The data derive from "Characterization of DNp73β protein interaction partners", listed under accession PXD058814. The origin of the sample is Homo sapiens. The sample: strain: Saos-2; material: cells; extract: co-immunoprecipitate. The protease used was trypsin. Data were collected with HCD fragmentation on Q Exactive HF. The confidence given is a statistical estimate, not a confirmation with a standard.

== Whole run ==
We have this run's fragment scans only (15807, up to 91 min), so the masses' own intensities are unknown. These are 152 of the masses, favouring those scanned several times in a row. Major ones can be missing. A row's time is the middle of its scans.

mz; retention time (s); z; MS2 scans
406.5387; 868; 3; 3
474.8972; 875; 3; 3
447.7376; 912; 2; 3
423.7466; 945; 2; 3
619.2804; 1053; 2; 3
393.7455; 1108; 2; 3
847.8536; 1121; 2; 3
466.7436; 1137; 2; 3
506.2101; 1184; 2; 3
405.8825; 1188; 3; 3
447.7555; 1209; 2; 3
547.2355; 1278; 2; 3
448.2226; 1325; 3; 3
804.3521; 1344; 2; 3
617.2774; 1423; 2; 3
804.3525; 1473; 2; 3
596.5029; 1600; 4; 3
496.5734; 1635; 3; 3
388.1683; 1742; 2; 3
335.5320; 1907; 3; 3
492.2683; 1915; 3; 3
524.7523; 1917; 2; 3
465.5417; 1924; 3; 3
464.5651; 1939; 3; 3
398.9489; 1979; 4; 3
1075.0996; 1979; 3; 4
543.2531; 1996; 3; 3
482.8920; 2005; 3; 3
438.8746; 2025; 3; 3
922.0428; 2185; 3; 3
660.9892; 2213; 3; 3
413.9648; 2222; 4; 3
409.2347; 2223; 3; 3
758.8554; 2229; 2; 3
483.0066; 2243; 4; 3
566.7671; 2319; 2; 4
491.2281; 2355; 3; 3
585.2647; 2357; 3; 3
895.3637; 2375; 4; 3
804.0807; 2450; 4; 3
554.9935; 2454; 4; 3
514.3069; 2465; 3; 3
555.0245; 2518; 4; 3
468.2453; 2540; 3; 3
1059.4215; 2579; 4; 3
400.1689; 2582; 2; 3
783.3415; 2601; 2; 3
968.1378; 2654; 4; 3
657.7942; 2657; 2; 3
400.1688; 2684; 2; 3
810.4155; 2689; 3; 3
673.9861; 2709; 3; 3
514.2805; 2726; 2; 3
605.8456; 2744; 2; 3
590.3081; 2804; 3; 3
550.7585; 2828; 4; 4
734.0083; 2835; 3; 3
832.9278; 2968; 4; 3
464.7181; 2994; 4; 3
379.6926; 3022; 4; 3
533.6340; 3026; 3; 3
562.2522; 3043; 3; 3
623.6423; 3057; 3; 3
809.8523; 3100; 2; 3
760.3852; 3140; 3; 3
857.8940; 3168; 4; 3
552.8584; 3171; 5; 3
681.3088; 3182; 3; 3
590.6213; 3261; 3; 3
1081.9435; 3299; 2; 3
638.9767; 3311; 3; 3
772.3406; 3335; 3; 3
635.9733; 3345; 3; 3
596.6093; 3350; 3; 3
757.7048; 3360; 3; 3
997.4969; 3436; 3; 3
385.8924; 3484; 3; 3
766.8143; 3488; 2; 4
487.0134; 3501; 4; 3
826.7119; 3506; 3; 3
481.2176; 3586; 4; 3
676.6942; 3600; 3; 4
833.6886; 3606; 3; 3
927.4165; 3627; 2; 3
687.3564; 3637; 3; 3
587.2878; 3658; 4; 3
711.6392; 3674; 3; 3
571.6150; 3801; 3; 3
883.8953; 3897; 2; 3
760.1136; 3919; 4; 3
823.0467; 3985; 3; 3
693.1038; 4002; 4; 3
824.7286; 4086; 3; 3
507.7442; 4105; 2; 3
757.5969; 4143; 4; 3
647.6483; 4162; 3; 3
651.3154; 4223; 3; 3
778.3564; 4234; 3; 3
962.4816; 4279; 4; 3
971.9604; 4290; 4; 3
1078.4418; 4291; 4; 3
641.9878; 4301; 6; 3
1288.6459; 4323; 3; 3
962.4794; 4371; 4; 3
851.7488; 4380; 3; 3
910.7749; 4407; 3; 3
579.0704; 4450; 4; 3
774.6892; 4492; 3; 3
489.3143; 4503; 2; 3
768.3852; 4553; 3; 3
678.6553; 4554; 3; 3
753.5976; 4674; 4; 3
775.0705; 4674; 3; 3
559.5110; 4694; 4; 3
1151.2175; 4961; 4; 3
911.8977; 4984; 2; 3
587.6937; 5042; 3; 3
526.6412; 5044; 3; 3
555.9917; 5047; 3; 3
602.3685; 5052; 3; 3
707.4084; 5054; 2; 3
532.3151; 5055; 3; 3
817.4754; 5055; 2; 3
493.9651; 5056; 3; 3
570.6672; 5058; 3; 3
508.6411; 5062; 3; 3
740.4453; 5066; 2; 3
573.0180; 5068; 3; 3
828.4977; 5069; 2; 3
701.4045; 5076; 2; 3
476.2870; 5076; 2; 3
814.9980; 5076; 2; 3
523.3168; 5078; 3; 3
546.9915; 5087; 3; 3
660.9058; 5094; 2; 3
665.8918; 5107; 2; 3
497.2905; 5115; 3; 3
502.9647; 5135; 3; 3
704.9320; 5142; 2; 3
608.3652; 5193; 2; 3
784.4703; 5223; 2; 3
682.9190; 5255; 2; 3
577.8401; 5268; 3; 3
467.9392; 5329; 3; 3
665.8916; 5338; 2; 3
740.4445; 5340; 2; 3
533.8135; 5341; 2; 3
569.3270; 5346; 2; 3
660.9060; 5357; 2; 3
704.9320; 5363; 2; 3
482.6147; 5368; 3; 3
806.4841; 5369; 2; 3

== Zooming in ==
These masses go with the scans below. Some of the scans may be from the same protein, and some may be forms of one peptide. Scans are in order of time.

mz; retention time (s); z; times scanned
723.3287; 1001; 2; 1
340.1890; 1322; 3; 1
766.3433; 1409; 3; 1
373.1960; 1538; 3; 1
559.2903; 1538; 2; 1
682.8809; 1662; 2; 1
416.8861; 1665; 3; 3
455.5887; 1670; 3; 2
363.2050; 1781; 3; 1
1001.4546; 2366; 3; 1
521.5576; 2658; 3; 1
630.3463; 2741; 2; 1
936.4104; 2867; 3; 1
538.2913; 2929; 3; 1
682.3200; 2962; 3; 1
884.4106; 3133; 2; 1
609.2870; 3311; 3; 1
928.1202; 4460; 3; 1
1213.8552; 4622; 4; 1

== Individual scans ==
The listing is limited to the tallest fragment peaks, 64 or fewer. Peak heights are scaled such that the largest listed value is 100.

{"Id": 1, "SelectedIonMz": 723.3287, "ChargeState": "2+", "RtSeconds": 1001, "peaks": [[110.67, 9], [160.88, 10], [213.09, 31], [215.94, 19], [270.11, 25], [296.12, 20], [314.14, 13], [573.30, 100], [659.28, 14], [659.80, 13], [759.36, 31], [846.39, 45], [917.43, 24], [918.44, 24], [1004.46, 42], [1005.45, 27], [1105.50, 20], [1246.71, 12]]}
Fragment ions: internal-PD 213.09; internal-GPD 270.11; y6 573.30; y8 759.36; y9 846.39; y10 917.43; y11 1004.46; y12 1105.50
Sequence: AGPDTSASGEPGANSK (prob. 0.90)
Source protein: Sphingomyelin phosphodiesterase 3 (SMPD3, Q9NY59)

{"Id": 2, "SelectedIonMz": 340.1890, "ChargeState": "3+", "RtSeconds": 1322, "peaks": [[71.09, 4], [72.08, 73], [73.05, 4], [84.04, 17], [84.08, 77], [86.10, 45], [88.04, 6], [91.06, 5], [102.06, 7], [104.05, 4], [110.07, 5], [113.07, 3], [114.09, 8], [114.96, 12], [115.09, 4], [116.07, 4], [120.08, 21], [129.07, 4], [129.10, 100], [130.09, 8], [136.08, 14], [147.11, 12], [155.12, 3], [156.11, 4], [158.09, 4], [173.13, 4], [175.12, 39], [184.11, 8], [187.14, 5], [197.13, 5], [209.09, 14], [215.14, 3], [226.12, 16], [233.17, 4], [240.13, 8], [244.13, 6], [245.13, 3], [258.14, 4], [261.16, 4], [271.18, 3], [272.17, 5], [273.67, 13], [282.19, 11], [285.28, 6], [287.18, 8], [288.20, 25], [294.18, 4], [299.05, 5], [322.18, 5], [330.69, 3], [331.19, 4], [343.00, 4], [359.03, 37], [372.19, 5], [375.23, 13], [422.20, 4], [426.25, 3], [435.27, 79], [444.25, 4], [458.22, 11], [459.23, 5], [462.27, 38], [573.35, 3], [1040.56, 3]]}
Fragment ions: imm V 72.08; imm E-H2O 84.04; imm K-NH3 84.08; imm L/I 86.10; imm E 102.06; y1-NH3 158.09; y1 175.12; b2-H2O 240.13; b2 258.14; y2-NH3 271.18; y2 288.20; y3 375.23; y4-H2O 444.25; b4 458.22; y4 462.27
Sequence: KEEAVSSLR (prob. 0.99)
Source protein: Centrosomal protein of 131 kDa (CEP131, Q9UPN4)

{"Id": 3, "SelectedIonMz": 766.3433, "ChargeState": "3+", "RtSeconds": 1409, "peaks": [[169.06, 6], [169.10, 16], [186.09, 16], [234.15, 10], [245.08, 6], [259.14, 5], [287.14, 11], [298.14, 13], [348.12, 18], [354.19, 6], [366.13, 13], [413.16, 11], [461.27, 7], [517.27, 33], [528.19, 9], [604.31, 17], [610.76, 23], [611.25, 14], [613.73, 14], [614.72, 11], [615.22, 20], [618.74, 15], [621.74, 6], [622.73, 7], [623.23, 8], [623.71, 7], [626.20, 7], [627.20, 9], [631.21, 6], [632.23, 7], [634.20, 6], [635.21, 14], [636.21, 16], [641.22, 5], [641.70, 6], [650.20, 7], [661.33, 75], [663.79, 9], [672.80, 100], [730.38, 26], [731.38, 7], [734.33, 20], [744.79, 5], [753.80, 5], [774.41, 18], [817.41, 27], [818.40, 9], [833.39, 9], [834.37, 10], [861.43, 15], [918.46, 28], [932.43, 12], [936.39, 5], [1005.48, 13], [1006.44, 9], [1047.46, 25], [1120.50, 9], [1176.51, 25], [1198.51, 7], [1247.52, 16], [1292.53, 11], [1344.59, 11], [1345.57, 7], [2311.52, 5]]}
Fragment ions: b2-NH3 169.06; b2 186.09; y5++ 259.14; b3 287.14; y5 517.27; y6 604.31; y7 661.33; b15-NH3++ 753.80; y8 774.41; y9 861.43; y10 918.46; y11 1005.48; y21-H2O++ 1047.46; y12 1120.50; b12 1292.53
Sequence: GQTPNHNQQDGDSGSLGSPSASR (prob. 0.90)
Source protein: Sphingomyelin phosphodiesterase 3 (SMPD3, Q9NY59)
Probably co-isolated: STPAEDDSPGDSQVK, charge 2, m/z 766.84; its peaks: y4 461.27; y8 817.41; y9 932.43; y13 1344.59

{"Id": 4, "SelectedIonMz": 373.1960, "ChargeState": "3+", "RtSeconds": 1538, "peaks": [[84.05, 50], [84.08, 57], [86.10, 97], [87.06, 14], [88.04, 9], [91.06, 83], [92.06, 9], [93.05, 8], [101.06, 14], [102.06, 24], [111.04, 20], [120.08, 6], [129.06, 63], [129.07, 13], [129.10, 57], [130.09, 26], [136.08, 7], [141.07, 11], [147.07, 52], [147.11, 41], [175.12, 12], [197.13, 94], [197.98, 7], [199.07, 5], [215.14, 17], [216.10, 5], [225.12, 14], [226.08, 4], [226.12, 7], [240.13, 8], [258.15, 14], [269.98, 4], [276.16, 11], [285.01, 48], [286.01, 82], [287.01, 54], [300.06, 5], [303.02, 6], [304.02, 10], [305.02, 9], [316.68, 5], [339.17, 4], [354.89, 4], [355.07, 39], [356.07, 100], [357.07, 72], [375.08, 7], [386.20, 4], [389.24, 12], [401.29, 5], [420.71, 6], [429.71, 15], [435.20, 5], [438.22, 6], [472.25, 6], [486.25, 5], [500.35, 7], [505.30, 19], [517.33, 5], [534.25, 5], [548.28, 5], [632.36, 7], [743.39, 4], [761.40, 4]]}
Fragment ions: imm E-H2O 84.05; imm K-NH3 84.08; imm L/I 86.10; imm N 87.06; imm D 88.04; a1 102.06; y1-H2O 129.10; y1-NH3 130.09; y1 147.11; a2 215.14; b2-H2O 225.12; y2-H2O 258.15; y2 276.16; y5++ 316.68; b3-H2O 339.17; y3 389.24; y7-NH3++ 429.71; y7++ 438.22; y8-NH3++ 486.25; y4 517.33; y5 632.36; y6-H2O 743.39; y6 761.40
Sequence: ELNEDKLEK (prob. 0.99)
Source protein: Nucleolar protein 56 (NOP56, O00567)

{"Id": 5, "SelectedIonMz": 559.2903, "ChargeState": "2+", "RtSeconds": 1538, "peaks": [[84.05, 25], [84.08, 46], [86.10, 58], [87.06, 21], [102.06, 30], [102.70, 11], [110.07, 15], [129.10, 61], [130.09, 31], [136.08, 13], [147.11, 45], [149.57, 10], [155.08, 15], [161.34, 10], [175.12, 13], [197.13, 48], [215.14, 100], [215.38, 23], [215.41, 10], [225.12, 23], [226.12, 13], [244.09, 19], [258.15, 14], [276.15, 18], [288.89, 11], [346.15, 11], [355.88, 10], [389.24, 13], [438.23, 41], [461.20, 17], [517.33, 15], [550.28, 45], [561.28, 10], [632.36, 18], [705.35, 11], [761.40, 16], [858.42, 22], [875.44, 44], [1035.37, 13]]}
Same neutral mass as scan 4, in a different charge state and at about the same time. Shared peaks include scan 4's y1, y2, y3, y4, y5, y6 and y7++.
Fragment ions: imm E-H2O 84.05; imm K-NH3 84.08; imm L/I 86.10; imm N 87.06; a1 102.06; y1-H2O 129.10; y1-NH3 130.09; y1 147.11; a2 215.14; b2-H2O 225.12; y2-H2O 258.15; y2 276.15; y3 389.24; y7++ 438.23; y4 517.33; precursor-H2O++ 550.28; y5 632.36; y6 761.40; y7-NH3 858.42; y7 875.44
Sequence: ELNEDKLEK (prob. 0.99)
Source protein: Nucleolar protein 56 (NOP56, O00567)

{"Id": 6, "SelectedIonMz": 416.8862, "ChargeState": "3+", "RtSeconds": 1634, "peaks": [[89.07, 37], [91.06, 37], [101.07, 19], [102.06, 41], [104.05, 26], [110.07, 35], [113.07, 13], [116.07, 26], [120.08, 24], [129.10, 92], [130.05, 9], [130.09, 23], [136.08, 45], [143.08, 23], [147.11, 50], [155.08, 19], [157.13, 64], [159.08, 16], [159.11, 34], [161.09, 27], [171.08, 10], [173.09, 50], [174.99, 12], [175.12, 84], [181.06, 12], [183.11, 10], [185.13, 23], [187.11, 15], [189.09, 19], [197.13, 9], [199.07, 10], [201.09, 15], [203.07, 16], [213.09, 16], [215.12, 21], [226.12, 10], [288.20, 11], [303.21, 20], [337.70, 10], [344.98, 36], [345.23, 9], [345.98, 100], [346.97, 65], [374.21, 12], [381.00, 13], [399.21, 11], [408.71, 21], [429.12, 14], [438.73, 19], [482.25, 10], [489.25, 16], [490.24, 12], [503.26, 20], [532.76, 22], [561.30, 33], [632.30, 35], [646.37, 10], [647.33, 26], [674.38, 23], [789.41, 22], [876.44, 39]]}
Fragment ions: imm Q 101.07; y1-H2O 129.10; y1-NH3 130.09; y1 147.11; a2 157.13; b2 185.13; y3++ 189.09; y7++ 438.73; y9++ 532.76; y7 876.44
Sequence: IATSQDKKDDK (prob. 0.98)
Source protein: Isoform 3 of Sodium/potassium-transporting ATPase subunit alpha-3 (ATP1A3, P13637-3)

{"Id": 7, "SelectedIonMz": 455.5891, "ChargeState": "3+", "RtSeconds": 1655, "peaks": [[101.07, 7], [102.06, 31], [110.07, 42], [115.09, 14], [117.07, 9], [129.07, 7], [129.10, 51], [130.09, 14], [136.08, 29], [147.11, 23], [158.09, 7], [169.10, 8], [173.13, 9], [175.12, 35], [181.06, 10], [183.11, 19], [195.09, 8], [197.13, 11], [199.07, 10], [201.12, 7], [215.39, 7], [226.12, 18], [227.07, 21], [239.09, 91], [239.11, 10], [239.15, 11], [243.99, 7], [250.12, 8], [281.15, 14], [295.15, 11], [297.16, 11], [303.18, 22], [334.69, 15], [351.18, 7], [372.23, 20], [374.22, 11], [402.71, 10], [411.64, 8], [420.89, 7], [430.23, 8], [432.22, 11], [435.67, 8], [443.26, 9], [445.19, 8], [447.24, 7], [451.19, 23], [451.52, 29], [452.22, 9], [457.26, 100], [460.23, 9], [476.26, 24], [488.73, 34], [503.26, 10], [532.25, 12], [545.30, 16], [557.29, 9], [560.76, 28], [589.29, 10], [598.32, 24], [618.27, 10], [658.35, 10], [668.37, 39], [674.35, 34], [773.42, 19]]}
Fragment ions: imm Q 101.07; imm E 102.06; y1-H2O 129.10; y1-NH3 130.09; y1 147.11; y6++ 334.69; y3 372.23; b4 430.23; y4 443.26; b6 598.32; y6 668.37
Sequence: TKAEPAVPQAPQK (prob. 0.90)
Source protein: Myosin light chain 6B (MYL6B, P14649)

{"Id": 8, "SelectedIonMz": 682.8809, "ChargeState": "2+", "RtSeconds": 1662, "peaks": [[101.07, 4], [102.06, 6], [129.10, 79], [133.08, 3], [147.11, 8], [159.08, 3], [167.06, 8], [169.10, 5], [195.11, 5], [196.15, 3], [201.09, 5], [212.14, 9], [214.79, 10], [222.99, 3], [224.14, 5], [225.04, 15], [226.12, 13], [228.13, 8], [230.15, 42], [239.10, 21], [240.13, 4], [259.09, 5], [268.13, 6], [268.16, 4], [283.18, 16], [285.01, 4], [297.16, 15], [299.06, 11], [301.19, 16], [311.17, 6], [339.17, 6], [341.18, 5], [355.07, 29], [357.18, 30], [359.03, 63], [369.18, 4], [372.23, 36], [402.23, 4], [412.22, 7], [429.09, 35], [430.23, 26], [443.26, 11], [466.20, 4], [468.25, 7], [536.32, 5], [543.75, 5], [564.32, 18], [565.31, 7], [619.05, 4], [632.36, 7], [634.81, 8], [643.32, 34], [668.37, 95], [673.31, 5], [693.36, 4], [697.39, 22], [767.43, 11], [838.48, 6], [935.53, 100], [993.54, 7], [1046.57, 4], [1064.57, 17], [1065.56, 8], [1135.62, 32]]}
The same neutral mass as scan 7, in a different charge state and at about the same time. The peaks in common include that scan's b4, y1, y3, y4 and y6.
Fragment ions: imm Q 101.07; imm E 102.06; y1-H2O 129.10; y1 147.11; internal-PA 169.10; internal-AE 201.09; b2-H2O 212.14; internal-PQ 226.12; b2 230.15; internal-PAV 268.16; b3-H2O 283.18; internal-PQA 297.16; b3 301.19; internal-AEPA 369.18; y3 372.23; a4 402.23; b4-H2O 412.22; b4 430.23; y4 443.26; internal-PAVPQA 564.32; y12++ 632.36; y6 668.37; b7 697.39; y7 767.43; y8 838.48; y9 935.53; b10 993.54; y10-H2O 1046.57; y10 1064.57; y11 1135.62
Sequence: TKAEPAVPQAPQK (prob. 0.99)
Source protein: Myosin light chain 6B (MYL6B, P14649)

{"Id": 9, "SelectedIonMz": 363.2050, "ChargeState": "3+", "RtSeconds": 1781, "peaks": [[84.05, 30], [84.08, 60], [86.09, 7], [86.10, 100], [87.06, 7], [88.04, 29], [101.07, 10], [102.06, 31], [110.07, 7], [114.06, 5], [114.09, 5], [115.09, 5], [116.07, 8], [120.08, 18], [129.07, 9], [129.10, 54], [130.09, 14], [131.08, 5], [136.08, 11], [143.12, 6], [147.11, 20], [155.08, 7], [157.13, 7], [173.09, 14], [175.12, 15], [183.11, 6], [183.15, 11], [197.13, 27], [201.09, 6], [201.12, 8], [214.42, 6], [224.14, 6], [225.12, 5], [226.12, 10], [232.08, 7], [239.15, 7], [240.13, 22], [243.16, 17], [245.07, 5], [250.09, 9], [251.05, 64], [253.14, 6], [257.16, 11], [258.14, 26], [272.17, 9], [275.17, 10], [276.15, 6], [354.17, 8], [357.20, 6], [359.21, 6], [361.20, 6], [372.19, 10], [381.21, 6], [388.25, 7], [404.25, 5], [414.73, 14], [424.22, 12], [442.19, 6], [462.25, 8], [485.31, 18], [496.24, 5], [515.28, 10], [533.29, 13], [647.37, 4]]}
Fragment ions: imm E-H2O 84.05; imm K-NH3 84.08; imm L/I 86.10; a1 101.07; imm E 102.06; y1-H2O 129.10; y1-NH3 130.09; y1 147.11; b2-H2O 224.14; b2-NH3 225.12; y2-H2O 258.14; y2 276.15; precursor-H2O+++ 357.20; y6++ 359.21; y3 404.25; y7-H2O++ 414.73; b4-H2O 424.22; b8-H2O++ 462.25; y4-H2O 515.28; y4 533.29
Sequence: QLEALEKEK (prob. 0.99)
Source protein: Nuclear mitotic apparatus protein 1 (NUMA1, Q14980)

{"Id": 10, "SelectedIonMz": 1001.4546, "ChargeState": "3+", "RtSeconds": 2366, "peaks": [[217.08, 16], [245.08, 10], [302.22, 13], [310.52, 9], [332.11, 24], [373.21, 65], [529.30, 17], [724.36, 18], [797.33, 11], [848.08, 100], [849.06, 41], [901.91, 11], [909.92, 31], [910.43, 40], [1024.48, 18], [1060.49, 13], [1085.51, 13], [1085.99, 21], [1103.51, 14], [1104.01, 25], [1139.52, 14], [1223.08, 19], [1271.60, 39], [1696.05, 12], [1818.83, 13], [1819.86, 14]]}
Fragment ions: b2 217.08; internal-ED 245.08; b3 332.11; y3 373.21; y5 529.30; y7-NH3 724.36; b8 797.33; y16++ 909.92; y16++ iso1 910.43; y19++ 1024.48; y21++ 1103.51; y21++ iso1 1104.01; y24++ 1223.08; y25++ 1271.60; y16 1818.83
Sequence: SEDEPPAASASAAPPPQRDEEEPDGVPEK (prob. 0.90)
Source protein: PRKC apoptosis WT1 regulator protein (PAWR, Q96IZ0)

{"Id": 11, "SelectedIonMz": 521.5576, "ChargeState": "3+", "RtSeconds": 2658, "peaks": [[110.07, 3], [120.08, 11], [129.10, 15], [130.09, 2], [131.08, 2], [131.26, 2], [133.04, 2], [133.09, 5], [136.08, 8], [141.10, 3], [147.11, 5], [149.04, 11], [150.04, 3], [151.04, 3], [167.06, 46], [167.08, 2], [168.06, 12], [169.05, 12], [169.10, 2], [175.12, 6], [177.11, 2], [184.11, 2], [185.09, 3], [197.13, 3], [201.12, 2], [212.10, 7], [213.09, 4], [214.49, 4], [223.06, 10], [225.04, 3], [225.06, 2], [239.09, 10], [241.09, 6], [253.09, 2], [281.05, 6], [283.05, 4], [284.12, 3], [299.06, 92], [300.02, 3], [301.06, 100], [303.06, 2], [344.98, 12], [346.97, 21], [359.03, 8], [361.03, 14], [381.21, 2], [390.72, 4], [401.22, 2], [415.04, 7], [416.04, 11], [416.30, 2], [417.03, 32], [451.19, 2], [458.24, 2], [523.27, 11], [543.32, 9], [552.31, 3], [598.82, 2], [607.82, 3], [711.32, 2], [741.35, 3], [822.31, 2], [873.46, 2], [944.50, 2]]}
Fragment ions: -
Sequence: no reliable match

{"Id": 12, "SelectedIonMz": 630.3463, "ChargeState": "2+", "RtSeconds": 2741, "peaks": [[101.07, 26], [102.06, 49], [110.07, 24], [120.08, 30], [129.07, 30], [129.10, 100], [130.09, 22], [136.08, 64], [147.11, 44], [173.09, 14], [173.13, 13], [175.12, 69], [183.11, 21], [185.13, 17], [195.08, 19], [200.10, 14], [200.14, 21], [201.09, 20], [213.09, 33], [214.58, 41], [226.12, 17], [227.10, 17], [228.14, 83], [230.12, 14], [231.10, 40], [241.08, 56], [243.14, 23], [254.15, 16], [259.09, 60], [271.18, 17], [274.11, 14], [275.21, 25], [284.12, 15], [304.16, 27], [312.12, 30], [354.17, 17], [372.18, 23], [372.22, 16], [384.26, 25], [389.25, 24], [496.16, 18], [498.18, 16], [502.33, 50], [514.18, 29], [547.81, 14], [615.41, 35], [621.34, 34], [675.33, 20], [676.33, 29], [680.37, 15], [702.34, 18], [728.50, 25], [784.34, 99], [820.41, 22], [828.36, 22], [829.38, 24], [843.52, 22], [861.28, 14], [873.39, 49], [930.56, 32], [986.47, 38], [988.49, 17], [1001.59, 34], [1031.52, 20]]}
Fragment ions: a1 102.06; y1-H2O 129.10; y1-NH3 130.09; y1 147.11; a2 231.10; b2-H2O 241.08; b2 259.09; y2 275.21; b3-H2O 312.12; y3-NH3 372.22; y3 389.25; y4 502.33; b5-H2O 514.18; y5 615.41; precursor-H2O++ 621.34; y6 728.50; y7 843.52; y8 930.56; y9 1001.59
Sequence: EEASDLLLNKK (prob. 0.99)
Source protein: Unconventional myosin-Ie (MYO1E, Q12965)

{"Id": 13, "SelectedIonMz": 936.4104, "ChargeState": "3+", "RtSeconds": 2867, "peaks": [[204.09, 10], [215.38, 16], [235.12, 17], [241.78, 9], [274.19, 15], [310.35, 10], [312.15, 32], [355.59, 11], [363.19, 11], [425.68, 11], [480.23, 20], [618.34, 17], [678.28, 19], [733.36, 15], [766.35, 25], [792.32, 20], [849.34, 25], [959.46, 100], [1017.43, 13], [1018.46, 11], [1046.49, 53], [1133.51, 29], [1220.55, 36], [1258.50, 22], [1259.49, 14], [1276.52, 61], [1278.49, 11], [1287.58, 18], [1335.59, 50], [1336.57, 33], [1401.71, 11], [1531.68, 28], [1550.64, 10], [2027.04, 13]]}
Fragment ions: b4++ 204.09; b2 235.12; y2 274.19; internal-DPV 312.15; y8++ 480.23; y5 618.34; b7 678.28; y6 733.36; y14++ 766.35; b8 792.32; b9 849.34; y8 959.46; b11 1017.43; y9 1046.49; y10 1133.51; y11 1220.55; b14-H2O 1258.50; b14-NH3 1259.49; b14 1276.52; y12 1335.59; y14 1531.68
Sequence: HPGDEAANGPASGDPVDSSSPEDAC[Carbamidomethyl]IVR (prob. 0.99)
Source protein: Sphingomyelin phosphodiesterase 3 (SMPD3, Q9NY59)

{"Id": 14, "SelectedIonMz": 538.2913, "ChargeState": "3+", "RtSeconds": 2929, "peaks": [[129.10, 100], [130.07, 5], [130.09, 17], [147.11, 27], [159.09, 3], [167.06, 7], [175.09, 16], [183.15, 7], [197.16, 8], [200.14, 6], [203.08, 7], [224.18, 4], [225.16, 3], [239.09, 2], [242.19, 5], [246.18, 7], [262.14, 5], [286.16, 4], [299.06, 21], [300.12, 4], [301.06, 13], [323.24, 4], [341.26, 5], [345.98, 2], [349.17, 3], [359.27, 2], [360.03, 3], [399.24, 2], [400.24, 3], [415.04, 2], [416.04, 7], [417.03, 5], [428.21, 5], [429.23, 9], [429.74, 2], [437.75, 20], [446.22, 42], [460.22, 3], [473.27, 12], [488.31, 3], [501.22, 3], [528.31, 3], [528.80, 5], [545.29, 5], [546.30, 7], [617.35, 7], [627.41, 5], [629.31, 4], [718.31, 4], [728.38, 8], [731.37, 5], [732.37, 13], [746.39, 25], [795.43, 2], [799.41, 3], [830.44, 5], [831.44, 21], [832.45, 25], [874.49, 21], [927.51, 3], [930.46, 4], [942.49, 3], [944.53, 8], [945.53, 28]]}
Fragment ions: y1-H2O 129.10; y1-NH3 130.09; y1 147.11; y3++ 175.09; y2 262.14; y3 349.17; y4-H2O 428.21; y4 446.22
Sequence: KDVEFLPPQLPSDK (prob. 0.90)
Source protein: Mediator of RNA polymerase II transcription subunit 13 (MED13, Q9UHV7)

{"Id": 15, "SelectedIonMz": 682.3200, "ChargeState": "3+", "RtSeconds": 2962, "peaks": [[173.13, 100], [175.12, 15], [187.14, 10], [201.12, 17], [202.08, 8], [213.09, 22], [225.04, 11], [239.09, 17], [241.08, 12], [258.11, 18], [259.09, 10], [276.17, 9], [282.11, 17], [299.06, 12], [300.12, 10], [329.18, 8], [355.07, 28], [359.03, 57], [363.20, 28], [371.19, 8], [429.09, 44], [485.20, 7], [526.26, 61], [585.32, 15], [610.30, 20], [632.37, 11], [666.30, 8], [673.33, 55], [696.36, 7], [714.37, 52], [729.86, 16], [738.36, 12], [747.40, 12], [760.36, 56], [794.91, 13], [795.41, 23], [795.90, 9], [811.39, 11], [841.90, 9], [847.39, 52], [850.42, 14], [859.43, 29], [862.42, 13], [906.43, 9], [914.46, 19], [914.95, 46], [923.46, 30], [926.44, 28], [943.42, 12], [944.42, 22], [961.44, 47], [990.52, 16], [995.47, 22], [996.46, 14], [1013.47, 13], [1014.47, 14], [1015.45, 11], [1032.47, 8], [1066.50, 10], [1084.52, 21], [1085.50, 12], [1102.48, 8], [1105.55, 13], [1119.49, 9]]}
Fragment ions: y1 175.12; internal-NS 202.08; internal-PD 213.09; internal-EE-H2O 241.08; internal-EE 259.09; y2 276.17; internal-PDS-H2O 282.11; internal-PDS 300.12; y3 363.20; internal-PDSAN 485.20; y4 526.26; b5 585.32; y12++ 666.30; y5 673.33; b6-H2O 696.36; b6 714.37; y6 760.36; y7 847.39; b8 926.44; y8-H2O 943.42; y8-NH3 944.42; y8 961.44; b9-H2O 995.47; b9-NH3 996.46; b9 1013.47; y9-H2O 1014.47; y9-NH3 1015.45; y9 1032.47; b10-H2O 1066.50; b10 1084.52; y10-NH3 1102.48
Sequence: KLDVEEPDSANSSFYSTR (prob. 0.99)
Source protein: Nuclear mitotic apparatus protein 1 (NUMA1, Q14980)
Probably co-isolated: SIQEIQELDKDDESLRK, charge 3, m/z 682.68; its peaks: b2 201.12; b3 329.18; y5 632.37; y6 747.40; y8 990.52; y9 1105.55

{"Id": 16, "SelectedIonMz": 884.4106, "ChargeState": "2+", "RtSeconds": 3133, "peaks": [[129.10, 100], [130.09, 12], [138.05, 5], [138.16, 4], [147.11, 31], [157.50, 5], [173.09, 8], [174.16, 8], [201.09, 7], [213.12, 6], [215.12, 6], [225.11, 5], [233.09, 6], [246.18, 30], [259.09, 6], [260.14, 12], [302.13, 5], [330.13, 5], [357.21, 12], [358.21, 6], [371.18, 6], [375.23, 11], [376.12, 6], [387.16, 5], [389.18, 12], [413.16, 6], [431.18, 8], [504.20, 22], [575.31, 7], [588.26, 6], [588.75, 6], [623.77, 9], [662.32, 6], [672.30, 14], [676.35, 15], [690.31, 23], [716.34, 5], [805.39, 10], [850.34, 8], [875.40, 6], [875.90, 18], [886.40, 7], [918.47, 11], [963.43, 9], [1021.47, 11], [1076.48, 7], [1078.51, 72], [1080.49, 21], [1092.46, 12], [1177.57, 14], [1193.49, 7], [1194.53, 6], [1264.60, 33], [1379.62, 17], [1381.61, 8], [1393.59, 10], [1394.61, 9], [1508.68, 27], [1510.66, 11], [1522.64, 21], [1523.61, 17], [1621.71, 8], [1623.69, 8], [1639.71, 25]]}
Fragment ions: y1-H2O 129.10; y1-NH3 130.09; y1 147.11; b3 357.21; b11-H2O++ 588.75; y13-H2O++ 623.77; b13++ 690.31; precursor-H2O++ 875.40; precursor-NH3++ 875.90; b11 1194.53; b13 1379.62; y14-H2O 1393.59; b16 1621.71; y16 1639.71
Sequence: KDIFGDMVC[Carbamidomethyl]AGNAQGGK (prob. 0.60); something else (prob. 0.40)
Source protein: Testisin (PRSS21, Q9Y6M0), if the peptide is right

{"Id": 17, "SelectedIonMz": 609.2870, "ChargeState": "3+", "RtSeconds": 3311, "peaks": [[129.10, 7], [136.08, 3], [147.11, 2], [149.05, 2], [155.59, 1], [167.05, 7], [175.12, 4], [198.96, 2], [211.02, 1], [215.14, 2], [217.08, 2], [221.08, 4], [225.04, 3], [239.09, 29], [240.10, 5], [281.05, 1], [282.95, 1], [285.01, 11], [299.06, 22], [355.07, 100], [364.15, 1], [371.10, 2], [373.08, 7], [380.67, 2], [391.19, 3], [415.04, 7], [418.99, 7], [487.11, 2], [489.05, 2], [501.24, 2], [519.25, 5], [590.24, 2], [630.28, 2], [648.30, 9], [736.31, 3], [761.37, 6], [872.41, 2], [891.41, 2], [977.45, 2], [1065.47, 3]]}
Fragment ions: imm Y 136.08; y1 175.12; y3 391.19; y4-H2O 501.24; y4 519.25; b5-NH3 590.24; y5-H2O 630.28; y5 648.30; b6 736.31; y6 761.37; y7-H2O 872.41; y8 977.45; b9 1065.47
Sequence: DKYEAELSELEQSER (prob. 0.99)
Source protein: Centrosomal protein of 131 kDa (CEP131, Q9UPN4)

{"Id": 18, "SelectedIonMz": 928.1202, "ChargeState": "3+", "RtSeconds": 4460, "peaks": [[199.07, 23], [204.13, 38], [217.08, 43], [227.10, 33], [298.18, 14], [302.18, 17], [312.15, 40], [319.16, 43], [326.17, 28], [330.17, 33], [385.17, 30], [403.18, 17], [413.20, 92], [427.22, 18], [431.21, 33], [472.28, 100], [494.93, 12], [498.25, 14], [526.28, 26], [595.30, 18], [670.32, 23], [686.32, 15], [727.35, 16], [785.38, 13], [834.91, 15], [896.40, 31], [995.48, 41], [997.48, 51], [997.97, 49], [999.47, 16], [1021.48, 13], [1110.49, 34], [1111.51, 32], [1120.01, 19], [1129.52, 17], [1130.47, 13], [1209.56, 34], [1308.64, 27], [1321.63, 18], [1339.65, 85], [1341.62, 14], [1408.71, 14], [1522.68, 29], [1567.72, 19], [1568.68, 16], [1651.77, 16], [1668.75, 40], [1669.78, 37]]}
Fragment ions: -
Sequence: no reliable match

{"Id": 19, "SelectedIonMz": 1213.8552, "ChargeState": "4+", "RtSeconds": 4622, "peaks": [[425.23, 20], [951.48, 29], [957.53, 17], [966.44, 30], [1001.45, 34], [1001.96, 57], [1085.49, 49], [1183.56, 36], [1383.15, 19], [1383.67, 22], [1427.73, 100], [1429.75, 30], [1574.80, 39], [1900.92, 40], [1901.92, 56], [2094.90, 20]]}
Fragment ions: -
Sequence: unassigned

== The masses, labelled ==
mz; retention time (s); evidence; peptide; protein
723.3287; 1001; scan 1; AGPDTSASGEPGANSK; SMPD3
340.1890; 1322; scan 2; KEEAVSSLR; CEP131
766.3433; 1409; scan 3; GQTPNHNQQDGDSGSLGSPSASR; SMPD3
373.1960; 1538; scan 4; ELNEDKLEK; NOP56
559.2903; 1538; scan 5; ELNEDKLEK; NOP56
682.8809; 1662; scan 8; TKAEPAVPQAPQK; MYL6B
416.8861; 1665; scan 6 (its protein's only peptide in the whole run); IATSQDKKDDK; ATP1A3 (rests on one peptide)
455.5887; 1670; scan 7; TKAEPAVPQAPQK; MYL6B
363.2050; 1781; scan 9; QLEALEKEK; NUMA1
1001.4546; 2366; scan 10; SEDEPPAASASAAPPPQRDEEEPDGVPEK; PAWR
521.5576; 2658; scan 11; no label; -
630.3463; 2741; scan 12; EEASDLLLNKK; MYO1E
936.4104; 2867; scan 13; HPGDEAANGPASGDPVDSSSPEDAC[Carbamidomethyl]IVR; SMPD3
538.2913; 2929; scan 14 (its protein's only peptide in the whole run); KDVEFLPPQLPSDK; MED13 (rests on one peptide)
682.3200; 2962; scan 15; KLDVEEPDSANSSFYSTR; NUMA1
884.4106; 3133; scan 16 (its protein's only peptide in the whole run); KDIFGDMVC[Carbamidomethyl]AGNAQGGK (uncertain); PRSS21, if the peptide is right (rests on one peptide)
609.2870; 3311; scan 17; DKYEAELSELEQSER; CEP131
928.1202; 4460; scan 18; no label; -
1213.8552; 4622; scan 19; no label; -

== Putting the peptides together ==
- Scans 1, 3 and 13: 3 peptides of Sphingomyelin phosphodiesterase 3 (SMPD3, Q9NY59). These scans cover residues 219-246, 277-299 and 307-322 of its 655 residues.
- Scans 2 and 17: 2 peptides of Centrosomal protein of 131 kDa (CEP131, Q9UPN4). These scans cover residues 931-945 and 1047-1055 of its 1083 residues.
- Scans 9 and 15: 2 peptides of Nuclear mitotic apparatus protein 1 (NUMA1, Q14980). These scans cover residues 605-613 and 1822-1839 of its 2115 residues.